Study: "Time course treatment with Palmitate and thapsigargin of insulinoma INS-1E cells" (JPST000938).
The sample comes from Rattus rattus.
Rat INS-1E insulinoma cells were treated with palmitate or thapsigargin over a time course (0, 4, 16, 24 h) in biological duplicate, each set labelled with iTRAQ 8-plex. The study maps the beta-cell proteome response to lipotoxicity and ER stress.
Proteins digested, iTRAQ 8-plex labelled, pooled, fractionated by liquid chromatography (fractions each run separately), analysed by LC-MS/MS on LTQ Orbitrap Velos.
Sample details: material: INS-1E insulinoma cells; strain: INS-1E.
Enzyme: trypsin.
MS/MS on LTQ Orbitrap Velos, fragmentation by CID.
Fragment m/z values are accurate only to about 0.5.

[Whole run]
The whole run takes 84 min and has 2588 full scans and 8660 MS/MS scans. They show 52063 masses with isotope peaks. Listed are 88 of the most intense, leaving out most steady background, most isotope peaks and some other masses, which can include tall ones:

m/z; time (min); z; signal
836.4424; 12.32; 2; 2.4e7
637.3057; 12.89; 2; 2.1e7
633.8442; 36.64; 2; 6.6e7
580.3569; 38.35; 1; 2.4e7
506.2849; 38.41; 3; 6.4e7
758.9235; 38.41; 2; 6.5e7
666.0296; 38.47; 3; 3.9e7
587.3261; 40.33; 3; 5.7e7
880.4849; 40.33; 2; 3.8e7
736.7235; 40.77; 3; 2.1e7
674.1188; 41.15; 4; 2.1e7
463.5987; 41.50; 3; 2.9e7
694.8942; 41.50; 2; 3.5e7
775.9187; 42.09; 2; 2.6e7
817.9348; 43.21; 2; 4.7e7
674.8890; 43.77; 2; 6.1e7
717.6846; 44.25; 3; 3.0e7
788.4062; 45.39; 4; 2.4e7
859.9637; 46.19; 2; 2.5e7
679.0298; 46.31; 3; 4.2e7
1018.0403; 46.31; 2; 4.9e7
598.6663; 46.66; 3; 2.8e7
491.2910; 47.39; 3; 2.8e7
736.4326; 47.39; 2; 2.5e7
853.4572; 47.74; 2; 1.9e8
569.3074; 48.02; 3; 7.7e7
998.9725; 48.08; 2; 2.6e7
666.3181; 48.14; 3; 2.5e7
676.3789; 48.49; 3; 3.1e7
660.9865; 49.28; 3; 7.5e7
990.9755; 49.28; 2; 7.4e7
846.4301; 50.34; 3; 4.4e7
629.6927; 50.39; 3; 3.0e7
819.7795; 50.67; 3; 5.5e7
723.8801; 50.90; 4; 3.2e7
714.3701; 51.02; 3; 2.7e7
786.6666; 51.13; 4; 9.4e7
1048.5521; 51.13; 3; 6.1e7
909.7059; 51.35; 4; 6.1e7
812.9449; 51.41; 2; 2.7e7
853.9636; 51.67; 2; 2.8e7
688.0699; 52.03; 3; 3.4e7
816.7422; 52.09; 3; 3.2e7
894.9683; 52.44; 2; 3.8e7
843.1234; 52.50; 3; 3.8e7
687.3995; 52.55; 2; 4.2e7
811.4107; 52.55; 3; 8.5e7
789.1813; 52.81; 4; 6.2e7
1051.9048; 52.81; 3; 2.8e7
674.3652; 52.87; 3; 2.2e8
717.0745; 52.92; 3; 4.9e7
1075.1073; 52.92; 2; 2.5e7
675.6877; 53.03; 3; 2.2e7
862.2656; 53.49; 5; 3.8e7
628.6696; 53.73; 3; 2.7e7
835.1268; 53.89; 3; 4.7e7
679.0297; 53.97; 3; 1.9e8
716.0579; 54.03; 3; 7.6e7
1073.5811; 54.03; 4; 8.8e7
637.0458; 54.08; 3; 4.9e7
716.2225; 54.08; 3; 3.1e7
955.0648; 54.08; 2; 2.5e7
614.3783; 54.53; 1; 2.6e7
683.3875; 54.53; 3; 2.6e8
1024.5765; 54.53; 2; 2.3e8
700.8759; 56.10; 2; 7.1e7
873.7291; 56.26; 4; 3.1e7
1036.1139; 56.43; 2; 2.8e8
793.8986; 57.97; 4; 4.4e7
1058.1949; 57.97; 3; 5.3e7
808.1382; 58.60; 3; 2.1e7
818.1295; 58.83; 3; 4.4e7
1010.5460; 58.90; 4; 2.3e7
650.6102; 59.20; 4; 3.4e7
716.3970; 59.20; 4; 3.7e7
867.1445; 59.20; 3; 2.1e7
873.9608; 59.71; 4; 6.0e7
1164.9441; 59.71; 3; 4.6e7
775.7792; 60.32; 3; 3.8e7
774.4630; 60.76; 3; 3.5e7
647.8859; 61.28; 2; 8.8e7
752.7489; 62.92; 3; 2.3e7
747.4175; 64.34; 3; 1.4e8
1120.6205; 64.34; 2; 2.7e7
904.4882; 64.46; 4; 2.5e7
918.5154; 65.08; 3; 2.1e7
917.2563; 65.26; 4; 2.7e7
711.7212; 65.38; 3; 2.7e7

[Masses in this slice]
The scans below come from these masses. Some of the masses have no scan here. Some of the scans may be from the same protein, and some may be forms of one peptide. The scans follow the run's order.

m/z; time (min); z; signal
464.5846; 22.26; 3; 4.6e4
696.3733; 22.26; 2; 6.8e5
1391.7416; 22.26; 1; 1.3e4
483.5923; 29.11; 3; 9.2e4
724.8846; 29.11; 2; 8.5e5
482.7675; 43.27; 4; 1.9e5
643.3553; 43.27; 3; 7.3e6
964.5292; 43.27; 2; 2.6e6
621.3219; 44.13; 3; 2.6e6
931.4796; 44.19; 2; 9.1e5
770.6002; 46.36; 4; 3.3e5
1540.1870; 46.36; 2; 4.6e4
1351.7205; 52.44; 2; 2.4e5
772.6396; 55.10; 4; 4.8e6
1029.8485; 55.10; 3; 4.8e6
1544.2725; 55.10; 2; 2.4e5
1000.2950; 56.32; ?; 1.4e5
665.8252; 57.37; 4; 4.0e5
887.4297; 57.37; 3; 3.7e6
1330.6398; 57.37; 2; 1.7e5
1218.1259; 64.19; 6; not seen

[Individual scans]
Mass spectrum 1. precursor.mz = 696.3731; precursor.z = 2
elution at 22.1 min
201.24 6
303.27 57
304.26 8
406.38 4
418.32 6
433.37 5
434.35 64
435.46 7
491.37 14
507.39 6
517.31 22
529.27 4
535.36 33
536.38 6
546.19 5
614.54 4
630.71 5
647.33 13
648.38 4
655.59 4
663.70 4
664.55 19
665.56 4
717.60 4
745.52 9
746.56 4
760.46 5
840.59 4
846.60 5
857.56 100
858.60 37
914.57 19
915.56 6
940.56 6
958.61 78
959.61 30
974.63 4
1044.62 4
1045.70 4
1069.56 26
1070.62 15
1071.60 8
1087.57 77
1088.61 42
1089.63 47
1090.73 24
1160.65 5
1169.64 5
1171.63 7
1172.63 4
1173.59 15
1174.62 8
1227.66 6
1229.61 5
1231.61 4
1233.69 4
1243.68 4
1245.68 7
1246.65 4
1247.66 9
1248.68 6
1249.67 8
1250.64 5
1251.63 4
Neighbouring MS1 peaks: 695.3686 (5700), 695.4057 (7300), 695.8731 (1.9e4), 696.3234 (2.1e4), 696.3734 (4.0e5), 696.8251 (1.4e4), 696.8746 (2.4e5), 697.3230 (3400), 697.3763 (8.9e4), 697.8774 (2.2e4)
What each peak is:
ion	m/z
y(8)	857.56
y(9)	958.61
b(1)	434.35
y(3)	303.27
b(7)	1089.63
y(8) isotope	858.60
b(2)	535.36
y(9) isotope	959.61
b(7) isotope	1090.73
b(2)-H2O	517.31
y(6)	647.33
b(4)	745.52
b(1) isotope	435.46
b(2) isotope	536.38
y(4)	418.32
y(9)-H2O	940.56
a(2)	507.39
y(7)	760.46
b(8)	1160.65
b(5)	846.60
b(3)-H2O	614.54
b(4) isotope	746.56
a(4)	717.60
y(5)-NH3	529.27
b(6)	974.63
y(6) isotope	648.38
y(8)-NH3	840.59
a(1)	406.38
Likeliest peptide: (itraq8)-ETPLTQDAGR
How sure: 0.99
Protein: RAR-related orphan receptor A (Rora, A0ABK0M9J5, Rattus norvegicus)

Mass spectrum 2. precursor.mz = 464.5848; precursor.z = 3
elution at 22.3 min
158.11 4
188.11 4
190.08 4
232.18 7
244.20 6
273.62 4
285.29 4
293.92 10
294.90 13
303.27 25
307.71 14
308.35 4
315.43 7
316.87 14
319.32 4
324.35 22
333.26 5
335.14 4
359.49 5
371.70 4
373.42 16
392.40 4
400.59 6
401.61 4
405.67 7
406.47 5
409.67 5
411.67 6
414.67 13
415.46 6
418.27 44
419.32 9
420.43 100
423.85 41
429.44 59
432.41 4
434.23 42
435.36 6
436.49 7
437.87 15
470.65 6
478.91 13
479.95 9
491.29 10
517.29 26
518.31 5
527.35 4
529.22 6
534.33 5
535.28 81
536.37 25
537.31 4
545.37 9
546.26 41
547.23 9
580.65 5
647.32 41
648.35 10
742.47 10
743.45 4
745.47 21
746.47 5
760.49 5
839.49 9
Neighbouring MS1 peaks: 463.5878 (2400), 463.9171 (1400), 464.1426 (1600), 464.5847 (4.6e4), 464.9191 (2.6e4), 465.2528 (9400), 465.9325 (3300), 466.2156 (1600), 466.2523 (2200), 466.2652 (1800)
The same neutral mass as scan 1, at another charge and at about the same time. Recurring here: that scan's b(1), b(2), b(4), y(3), y(4), y(6) and y(7).
What each peak is:
ion	m/z
y(8)-H2O++	420.43
b(2)	535.28
y(8)++	429.44
y(4)	418.27
b(1)	434.23
b(5)++	423.85
y(6)	647.32
y(5)	546.26
b(2)-H2O	517.29
y(3)	303.27
b(2) isotope	536.37
y(6)++	324.35
b(4)	745.47
b(4)++	373.42
b(3)++	316.87
b(6)-H2O++	478.91
b(5)-H2O++	414.67
y(6) isotope	648.35
y(5) isotope	547.23
y(8)-H2O	839.49
b(7)++	545.37
y(4) isotope	419.32
y(2)	232.18
y(5)-NH3	529.22
b(1) isotope	435.36
b(2)-H2O isotope	518.31
y(7)	760.49
b(4) isotope	746.47
y(5)++	273.62
y(1)-NH3	158.11
Likeliest peptide: (itraq8)-ETPLTQDAGR
How sure: 0.99
Protein: RAR-related orphan receptor A (Rora, A0ABK0M9J5, Rattus norvegicus)

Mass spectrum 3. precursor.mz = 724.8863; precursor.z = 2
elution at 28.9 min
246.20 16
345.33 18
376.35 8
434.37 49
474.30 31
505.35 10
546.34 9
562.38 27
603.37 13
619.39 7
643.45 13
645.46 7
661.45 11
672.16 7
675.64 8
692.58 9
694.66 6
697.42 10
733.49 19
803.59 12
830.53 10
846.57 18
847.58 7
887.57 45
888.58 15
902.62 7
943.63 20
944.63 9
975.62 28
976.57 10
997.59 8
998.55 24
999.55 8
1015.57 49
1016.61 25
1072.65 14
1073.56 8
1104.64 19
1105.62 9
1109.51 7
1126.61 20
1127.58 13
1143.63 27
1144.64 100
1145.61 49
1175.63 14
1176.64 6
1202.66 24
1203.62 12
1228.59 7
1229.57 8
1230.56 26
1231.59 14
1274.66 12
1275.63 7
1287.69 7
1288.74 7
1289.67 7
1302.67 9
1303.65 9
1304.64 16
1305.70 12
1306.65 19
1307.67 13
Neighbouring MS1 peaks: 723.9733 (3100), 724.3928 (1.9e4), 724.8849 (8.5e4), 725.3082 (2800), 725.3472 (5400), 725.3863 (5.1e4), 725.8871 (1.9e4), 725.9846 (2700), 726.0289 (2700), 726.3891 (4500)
What each peak is:
ion	m/z
y(9)	1015.57
b(1)	434.37
y(8)	887.57
y(4)	474.30
b(6)	975.62
b(2)	562.38
y(9) isotope	1016.61
y(9)-NH3	998.55
b(4)	733.49
b(7)	1104.64
y(3)	345.33
b(5)	846.57
y(8) isotope	888.58
b(8)	1175.63
y(5)	603.37
b(9)	1274.66
b(6) isotope	976.57
y(7)	830.53
b(7) isotope	1105.62
y(9)-NH3 isotope	999.55
y(9)-H2O	997.59
b(9) isotope	1275.63
b(3)	619.39
b(5) isotope	847.58
b(8) isotope	1176.64
Likeliest peptide: (itraq8)-EQGNIEEAVR
How sure: 0.99
Protein: UDP-N-acetylglucosamine--peptide N-acetylglucosaminyltransferase 110 kDa subunit (Ogt, P56558, Rattus norvegicus)

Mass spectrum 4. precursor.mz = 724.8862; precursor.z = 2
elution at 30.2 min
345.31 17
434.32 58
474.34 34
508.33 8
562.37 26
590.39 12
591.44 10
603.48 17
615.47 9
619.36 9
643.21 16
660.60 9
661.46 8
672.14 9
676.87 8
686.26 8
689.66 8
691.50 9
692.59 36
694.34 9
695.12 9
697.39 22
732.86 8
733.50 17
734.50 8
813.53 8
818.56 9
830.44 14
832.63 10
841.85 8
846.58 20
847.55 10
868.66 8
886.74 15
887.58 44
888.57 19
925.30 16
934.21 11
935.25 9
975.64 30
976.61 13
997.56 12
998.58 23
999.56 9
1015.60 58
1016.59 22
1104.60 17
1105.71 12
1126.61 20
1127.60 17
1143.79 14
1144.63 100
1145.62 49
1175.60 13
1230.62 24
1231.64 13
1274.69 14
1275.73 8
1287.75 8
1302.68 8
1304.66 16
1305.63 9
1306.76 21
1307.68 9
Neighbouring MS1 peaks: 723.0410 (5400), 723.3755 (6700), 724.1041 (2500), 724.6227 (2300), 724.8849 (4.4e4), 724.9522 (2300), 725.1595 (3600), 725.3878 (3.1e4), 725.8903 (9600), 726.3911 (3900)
Same precursor as scan 3. Shared peaks include that scan's b(8), b(9), y(3), y(4), y(5), y(7), y(8) and y(9).
What each peak is:
ion	m/z
b(1)	434.32
y(9)	1015.60
y(8)	887.58
y(4)	474.34
b(6)	975.64
b(2)	562.37
y(9)-NH3	998.58
y(9) isotope	1016.59
b(5)	846.58
y(8) isotope	888.57
y(5)	603.48
b(4)	733.50
y(3)	345.31
b(7)	1104.60
y(7)	830.44
b(9)	1274.69
b(6) isotope	976.61
b(8)	1175.60
y(9)-H2O	997.56
b(7) isotope	1105.71
b(5) isotope	847.55
b(3)	619.36
a(5)	818.56
y(9)-NH3 isotope	999.56
b(4) isotope	734.50
y(9)++	508.33
y(7)-NH3	813.53
b(9) isotope	1275.73
Likeliest peptide: (itraq8)-EQGNIEEAVR
How sure: 0.99
Protein: UDP-N-acetylglucosamine--peptide N-acetylglucosaminyltransferase 110 kDa subunit (Ogt, P56558, Rattus norvegicus)

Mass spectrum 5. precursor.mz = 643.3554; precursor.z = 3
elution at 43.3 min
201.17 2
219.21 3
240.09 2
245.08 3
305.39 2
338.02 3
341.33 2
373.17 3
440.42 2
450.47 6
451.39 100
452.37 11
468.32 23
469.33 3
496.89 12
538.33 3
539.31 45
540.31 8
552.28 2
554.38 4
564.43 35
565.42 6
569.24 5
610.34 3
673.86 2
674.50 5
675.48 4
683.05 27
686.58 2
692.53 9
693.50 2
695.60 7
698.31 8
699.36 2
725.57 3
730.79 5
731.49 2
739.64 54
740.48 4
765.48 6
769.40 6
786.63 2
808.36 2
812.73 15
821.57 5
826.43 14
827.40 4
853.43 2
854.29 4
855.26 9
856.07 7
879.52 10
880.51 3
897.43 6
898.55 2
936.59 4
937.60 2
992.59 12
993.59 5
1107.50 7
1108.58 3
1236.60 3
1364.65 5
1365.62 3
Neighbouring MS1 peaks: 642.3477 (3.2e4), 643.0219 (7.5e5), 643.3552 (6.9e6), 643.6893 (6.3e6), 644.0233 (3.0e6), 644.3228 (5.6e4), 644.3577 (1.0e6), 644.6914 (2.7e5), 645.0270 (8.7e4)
What each peak is:
ion	m/z
y(1)	451.39
b(10)++	739.64
b(2)	539.31
y(2)	564.43
b(9)++	683.05
b(1)	468.32
b(6)++	496.89
b(6)	992.59
y(1) isotope	452.37
b(5)	879.52
y(3)	692.53
b(2) isotope	540.31
b(7)	1107.50
y(9)++	695.60
b(4)	765.48
y(2) isotope	565.42
b(6) isotope	993.59
y(4)	821.57
b(9)	1364.65
b(7)++	554.38
y(5)	936.59
b(1) isotope	469.33
b(8)	1236.60
b(7) isotope	1108.58
b(5) isotope	880.51
b(9) isotope	1365.62
b(9)-H2O++	673.86
y(3) isotope	693.50
y(5) isotope	937.60
Likeliest peptide: (itraq8)-YAPENLDEQIK(itraq8)
How sure: 0.99
Protein: Complex I assembly factor ACAD9, mitochondrial (Acad9, B1WC61, Rattus norvegicus)

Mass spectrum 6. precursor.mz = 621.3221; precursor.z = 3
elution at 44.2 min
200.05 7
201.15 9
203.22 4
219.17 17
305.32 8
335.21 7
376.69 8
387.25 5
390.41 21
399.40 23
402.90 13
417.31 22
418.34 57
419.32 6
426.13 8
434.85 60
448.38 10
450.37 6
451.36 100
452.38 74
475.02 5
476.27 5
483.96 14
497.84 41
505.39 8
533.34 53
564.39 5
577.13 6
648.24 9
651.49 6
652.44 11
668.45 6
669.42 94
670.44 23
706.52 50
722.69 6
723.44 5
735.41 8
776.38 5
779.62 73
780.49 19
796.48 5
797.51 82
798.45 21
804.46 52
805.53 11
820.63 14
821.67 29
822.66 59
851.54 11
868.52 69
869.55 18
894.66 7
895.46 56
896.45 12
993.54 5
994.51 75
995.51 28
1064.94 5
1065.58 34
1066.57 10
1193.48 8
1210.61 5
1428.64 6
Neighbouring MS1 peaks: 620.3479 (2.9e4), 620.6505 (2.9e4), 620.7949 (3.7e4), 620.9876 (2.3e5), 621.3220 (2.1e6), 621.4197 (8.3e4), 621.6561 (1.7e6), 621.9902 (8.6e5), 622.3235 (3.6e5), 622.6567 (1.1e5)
What each peak is:
ion	m/z
y(1)	451.36
y(2)	669.42
y(3)	797.51
b(6)	994.51
y(4)	868.52
y(4)++	434.85
b(1)	418.34
b(5)	895.46
b(7)++	533.34
b(9)++	706.52
b(6)++	497.84
b(7)	1065.58
b(6) isotope	995.51
y(2) isotope	670.44
y(3)++	399.40
y(3) isotope	798.45
a(1)	390.41
y(4) isotope	869.55
b(5) isotope	896.45
y(2)-NH3	652.44
y(4)-NH3	851.54
b(5)++	448.38
b(7) isotope	1066.57
b(8)	1193.48
b(4)	735.41
b(2)	505.39
y(2)++	335.21
y(2)-H2O	651.49
b(1) isotope	419.32
y(6)++	564.39
Likeliest peptide: (itraq8)-ISDDC(cam)VAQW(diox)K(itraq8)
How sure: 0.90
Protein: Tyrosine--tRNA ligase, cytoplasmic (Yars1, Q4KM49, Rattus norvegicus)

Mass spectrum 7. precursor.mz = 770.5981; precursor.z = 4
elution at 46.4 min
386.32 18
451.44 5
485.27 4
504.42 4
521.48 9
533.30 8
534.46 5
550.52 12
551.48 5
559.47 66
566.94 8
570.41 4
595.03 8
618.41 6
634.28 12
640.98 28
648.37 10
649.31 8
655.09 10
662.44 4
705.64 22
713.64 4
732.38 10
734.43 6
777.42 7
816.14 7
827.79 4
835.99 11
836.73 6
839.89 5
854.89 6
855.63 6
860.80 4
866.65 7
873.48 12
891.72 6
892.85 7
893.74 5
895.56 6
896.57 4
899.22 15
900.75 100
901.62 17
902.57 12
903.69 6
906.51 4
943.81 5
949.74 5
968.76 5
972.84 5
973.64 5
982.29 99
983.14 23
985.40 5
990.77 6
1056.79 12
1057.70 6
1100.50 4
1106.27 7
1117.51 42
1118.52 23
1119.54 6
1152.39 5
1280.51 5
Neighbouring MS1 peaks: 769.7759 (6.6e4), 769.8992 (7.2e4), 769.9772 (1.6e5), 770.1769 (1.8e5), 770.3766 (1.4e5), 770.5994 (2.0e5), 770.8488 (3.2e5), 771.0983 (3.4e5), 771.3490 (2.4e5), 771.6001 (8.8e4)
What each peak is:
ion	m/z
b(12)++	900.75
b(13)++	982.29
y(9)++	559.47
y(9)	1117.51
y(10)++	640.98
y(9) isotope	1118.52
b(9)++ or y(11)++	705.64
y(3)	386.32
y(13)++ or b(11)++	835.99
b(8)++	648.37
y(4)	533.30
y(6)	777.42
y(14)++	892.85
y(10)	1280.51
y(7)	906.51
y(9)-NH3	1100.50
y(5)	662.44
Likeliest peptide: (itraq8)-IVHSLDYYNTC(cam)EYPNEDEM(ox)PNR
How sure: 0.99
Protein: Arsenite-resistance protein 2 (Srrt, A0A8I6AM26, Rattus norvegicus)

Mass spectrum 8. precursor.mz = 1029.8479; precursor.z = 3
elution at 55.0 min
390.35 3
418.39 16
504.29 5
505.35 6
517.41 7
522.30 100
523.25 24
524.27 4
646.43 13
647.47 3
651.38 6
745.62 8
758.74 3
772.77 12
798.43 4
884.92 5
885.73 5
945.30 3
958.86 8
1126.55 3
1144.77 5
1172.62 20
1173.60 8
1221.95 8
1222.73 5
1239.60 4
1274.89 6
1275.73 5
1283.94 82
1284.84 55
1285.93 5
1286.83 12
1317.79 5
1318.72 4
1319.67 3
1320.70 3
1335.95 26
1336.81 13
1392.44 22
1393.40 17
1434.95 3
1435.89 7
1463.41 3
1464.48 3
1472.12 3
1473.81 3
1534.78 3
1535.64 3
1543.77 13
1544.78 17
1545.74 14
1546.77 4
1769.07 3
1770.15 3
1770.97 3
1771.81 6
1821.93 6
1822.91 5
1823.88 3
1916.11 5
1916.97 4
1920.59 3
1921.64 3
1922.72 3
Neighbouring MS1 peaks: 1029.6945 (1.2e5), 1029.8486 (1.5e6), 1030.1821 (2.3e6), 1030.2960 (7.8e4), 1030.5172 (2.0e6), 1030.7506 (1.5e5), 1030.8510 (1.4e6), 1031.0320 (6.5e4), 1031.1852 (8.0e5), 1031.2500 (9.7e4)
What each peak is:
ion	m/z
y(4)	522.30
b(19)++	1283.94
y(22)++	1335.95
y(4) isotope	523.25
y(9)	1172.62
y(12)	1544.78
b(1)	418.39
y(12) isotope	1545.74
b(11)	1543.77
b(3)	646.43
b(11)++ or y(12)++	772.77
y(9) isotope	1173.60
y(20)++	1221.95
b(4)	745.62
b(2)	517.41
y(4)-NH3	505.35
y(4)-H2O	504.29
b(14)	1916.11
b(9)	1317.79
b(17)++	1144.77
b(14) isotope	1916.97
b(9) isotope	1318.72
b(13) isotope	1770.15
b(3) isotope	647.47
a(1)	390.35
b(13)	1769.07
Likeliest peptide: (itraq8)-LVEVGTEREPEPQFPFQYDPSYR
How sure: 0.90
Protein: G-protein coupled receptor-associated sorting protein 1 (Gprasp1, Q920R4, Rattus norvegicus)

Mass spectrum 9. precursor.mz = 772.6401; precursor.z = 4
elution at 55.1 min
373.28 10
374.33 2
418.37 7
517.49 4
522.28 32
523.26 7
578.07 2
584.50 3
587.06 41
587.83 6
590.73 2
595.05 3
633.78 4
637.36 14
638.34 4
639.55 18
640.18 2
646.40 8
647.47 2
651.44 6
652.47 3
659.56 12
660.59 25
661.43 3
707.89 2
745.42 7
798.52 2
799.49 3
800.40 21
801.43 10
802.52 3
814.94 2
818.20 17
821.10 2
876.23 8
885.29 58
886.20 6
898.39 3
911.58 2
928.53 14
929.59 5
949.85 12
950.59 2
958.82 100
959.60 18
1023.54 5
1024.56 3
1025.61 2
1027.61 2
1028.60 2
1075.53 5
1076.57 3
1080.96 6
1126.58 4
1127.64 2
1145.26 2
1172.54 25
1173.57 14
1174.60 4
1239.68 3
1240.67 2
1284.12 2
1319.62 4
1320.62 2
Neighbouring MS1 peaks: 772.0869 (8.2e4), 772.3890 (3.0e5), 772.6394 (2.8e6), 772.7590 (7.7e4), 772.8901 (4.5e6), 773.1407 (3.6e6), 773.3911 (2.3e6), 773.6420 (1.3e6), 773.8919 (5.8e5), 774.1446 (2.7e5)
The same neutral mass as scan 8, at another charge and at about the same time. Shared peaks include scan 8's b(1), b(2), b(3), b(4), y(4) and y(9).
What each peak is:
ion	m/z
b(14)++	958.82
b(13)++	885.29
y(9)++	587.06
y(4)	522.28
y(10)++	660.59
y(9)	1172.54
y(6)	800.40
y(7)	928.53
y(5)	637.36
y(9) isotope	1173.57
b(9)++	659.56
b(4)++	373.28
y(6) isotope	801.43
b(13)-H2O++	876.23
b(3)	646.40
b(4)	745.42
b(1)	418.37
y(4) isotope	523.26
y(7) isotope	929.59
y(8)	1075.53
y(5) isotope	638.34
b(2)	517.49
y(10)	1319.62
b(8)++	595.05
y(8) isotope	1076.57
y(15)++	950.59
b(3) isotope	647.47
y(10) isotope	1320.62
Likeliest peptide: (itraq8)-LVEVGTEREPEPQFPFQYDPSYR
How sure: 0.99
Protein: G-protein coupled receptor-associated sorting protein 1 (Gprasp1, Q920R4, Rattus norvegicus)

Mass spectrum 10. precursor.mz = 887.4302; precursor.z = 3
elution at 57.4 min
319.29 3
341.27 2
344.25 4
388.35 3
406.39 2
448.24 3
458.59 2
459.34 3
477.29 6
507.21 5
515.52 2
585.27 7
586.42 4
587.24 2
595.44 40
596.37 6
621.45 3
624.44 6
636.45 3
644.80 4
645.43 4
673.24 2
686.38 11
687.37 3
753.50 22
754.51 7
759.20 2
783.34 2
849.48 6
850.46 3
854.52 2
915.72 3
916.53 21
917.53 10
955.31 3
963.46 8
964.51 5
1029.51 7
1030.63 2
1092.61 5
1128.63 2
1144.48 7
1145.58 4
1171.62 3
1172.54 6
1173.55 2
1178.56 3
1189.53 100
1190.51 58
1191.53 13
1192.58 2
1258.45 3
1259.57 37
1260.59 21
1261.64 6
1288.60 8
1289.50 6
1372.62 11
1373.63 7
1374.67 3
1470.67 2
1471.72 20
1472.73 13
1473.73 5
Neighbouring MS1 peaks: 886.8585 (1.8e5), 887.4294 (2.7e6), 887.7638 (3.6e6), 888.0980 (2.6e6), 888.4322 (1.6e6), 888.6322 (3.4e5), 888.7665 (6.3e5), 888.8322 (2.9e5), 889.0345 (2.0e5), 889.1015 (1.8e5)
What each peak is:
ion	m/z
y(10)	1189.53
y(10) isotope	1190.51
y(10)++	595.44
b(8)	1259.57
b(4)	753.50
b(8) isotope	1260.59
b(5)	916.53
b(10)	1471.72
b(10) isotope	1472.73
b(9)	1372.62
y(6)	686.38
b(5) isotope	917.53
y(11)	1288.60
y(8)	963.46
b(9) isotope	1373.63
y(5)	585.27
b(4) isotope	754.51
b(7)	1144.48
b(3)	624.44
b(2)	477.29
y(11) isotope	1289.50
y(10)-NH3	1172.54
y(8) isotope	964.51
y(11)++	644.80
b(7) isotope	1145.58
b(2)-H2O	459.34
y(3)	319.29
y(6) isotope	687.37
y(4)	448.24
y(10)-NH3 isotope	1173.55
b(1)	406.39
Likeliest peptide: (itraq8)-TAFEYLDDIVPENYTHEGSR
How sure: 0.99
Protein: DNA-binding protein SMUBP-2 (Ighmbp2, Q9EQN5, Rattus norvegicus)

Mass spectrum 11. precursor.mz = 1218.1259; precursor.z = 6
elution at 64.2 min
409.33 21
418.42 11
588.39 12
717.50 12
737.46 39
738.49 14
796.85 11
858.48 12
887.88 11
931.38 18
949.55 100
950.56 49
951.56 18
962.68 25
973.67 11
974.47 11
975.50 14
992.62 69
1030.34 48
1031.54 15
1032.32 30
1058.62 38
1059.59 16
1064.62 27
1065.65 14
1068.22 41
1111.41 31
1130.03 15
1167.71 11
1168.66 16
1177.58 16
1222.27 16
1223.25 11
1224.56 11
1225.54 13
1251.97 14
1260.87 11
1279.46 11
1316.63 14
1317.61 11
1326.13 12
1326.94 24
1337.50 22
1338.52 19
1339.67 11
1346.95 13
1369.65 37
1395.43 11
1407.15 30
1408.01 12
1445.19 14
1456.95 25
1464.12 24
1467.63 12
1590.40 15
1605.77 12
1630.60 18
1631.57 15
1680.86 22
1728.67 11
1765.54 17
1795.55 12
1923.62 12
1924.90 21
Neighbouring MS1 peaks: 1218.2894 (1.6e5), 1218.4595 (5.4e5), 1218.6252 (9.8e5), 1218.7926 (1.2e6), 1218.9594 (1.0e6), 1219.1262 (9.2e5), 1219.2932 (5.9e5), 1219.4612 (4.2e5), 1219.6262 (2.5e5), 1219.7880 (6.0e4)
What each peak is: no ion series assigned
Likeliest peptide: no peptide assigned

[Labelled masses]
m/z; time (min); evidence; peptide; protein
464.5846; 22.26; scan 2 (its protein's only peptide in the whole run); (itraq8)-ETPLTQDAGR; Rora (rests on one peptide)
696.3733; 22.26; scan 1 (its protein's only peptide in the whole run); (itraq8)-ETPLTQDAGR; Rora (rests on one peptide)
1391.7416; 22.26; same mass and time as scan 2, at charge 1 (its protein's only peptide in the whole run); (itraq8)-ETPLTQDAGR; Rora (rests on one peptide)
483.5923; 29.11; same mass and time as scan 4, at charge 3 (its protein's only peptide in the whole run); (itraq8)-EQGNIEEAVR; Ogt (rests on one peptide)
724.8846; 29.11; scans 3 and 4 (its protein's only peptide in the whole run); (itraq8)-EQGNIEEAVR; Ogt (rests on one peptide)
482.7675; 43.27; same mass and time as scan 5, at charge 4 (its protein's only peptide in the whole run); (itraq8)-YAPENLDEQIK(itraq8); Acad9 (rests on one peptide)
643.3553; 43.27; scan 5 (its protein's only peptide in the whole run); (itraq8)-YAPENLDEQIK(itraq8); Acad9 (rests on one peptide)
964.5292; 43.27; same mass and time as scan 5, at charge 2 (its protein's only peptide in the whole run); (itraq8)-YAPENLDEQIK(itraq8); Acad9 (rests on one peptide)
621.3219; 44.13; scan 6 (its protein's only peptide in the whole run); (itraq8)-ISDDC(cam)VAQW(diox)K(itraq8); Yars1 (rests on one peptide)
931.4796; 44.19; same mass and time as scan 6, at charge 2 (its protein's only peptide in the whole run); (itraq8)-ISDDC(cam)VAQW(diox)K(itraq8); Yars1 (rests on one peptide)
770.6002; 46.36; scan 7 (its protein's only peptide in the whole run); (itraq8)-IVHSLDYYNTC(cam)EYPNEDEM(ox)PNR; Srrt (rests on one peptide)
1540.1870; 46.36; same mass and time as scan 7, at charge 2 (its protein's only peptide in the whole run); (itraq8)-IVHSLDYYNTC(cam)EYPNEDEM(ox)PNR; Srrt (rests on one peptide)
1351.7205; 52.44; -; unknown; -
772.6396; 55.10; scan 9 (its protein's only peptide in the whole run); (itraq8)-LVEVGTEREPEPQFPFQYDPSYR; Gprasp1 (rests on one peptide)
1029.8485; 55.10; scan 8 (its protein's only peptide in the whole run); (itraq8)-LVEVGTEREPEPQFPFQYDPSYR; Gprasp1 (rests on one peptide)
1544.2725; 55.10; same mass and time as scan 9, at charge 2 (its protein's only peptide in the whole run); (itraq8)-LVEVGTEREPEPQFPFQYDPSYR; Gprasp1 (rests on one peptide)
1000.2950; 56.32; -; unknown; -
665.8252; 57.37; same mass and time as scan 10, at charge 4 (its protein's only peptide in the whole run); (itraq8)-TAFEYLDDIVPENYTHEGSR; Ighmbp2 (rests on one peptide)
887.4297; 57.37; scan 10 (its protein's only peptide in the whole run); (itraq8)-TAFEYLDDIVPENYTHEGSR; Ighmbp2 (rests on one peptide)
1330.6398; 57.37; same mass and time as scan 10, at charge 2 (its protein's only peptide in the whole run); (itraq8)-TAFEYLDDIVPENYTHEGSR; Ighmbp2 (rests on one peptide)
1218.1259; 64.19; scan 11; unknown; -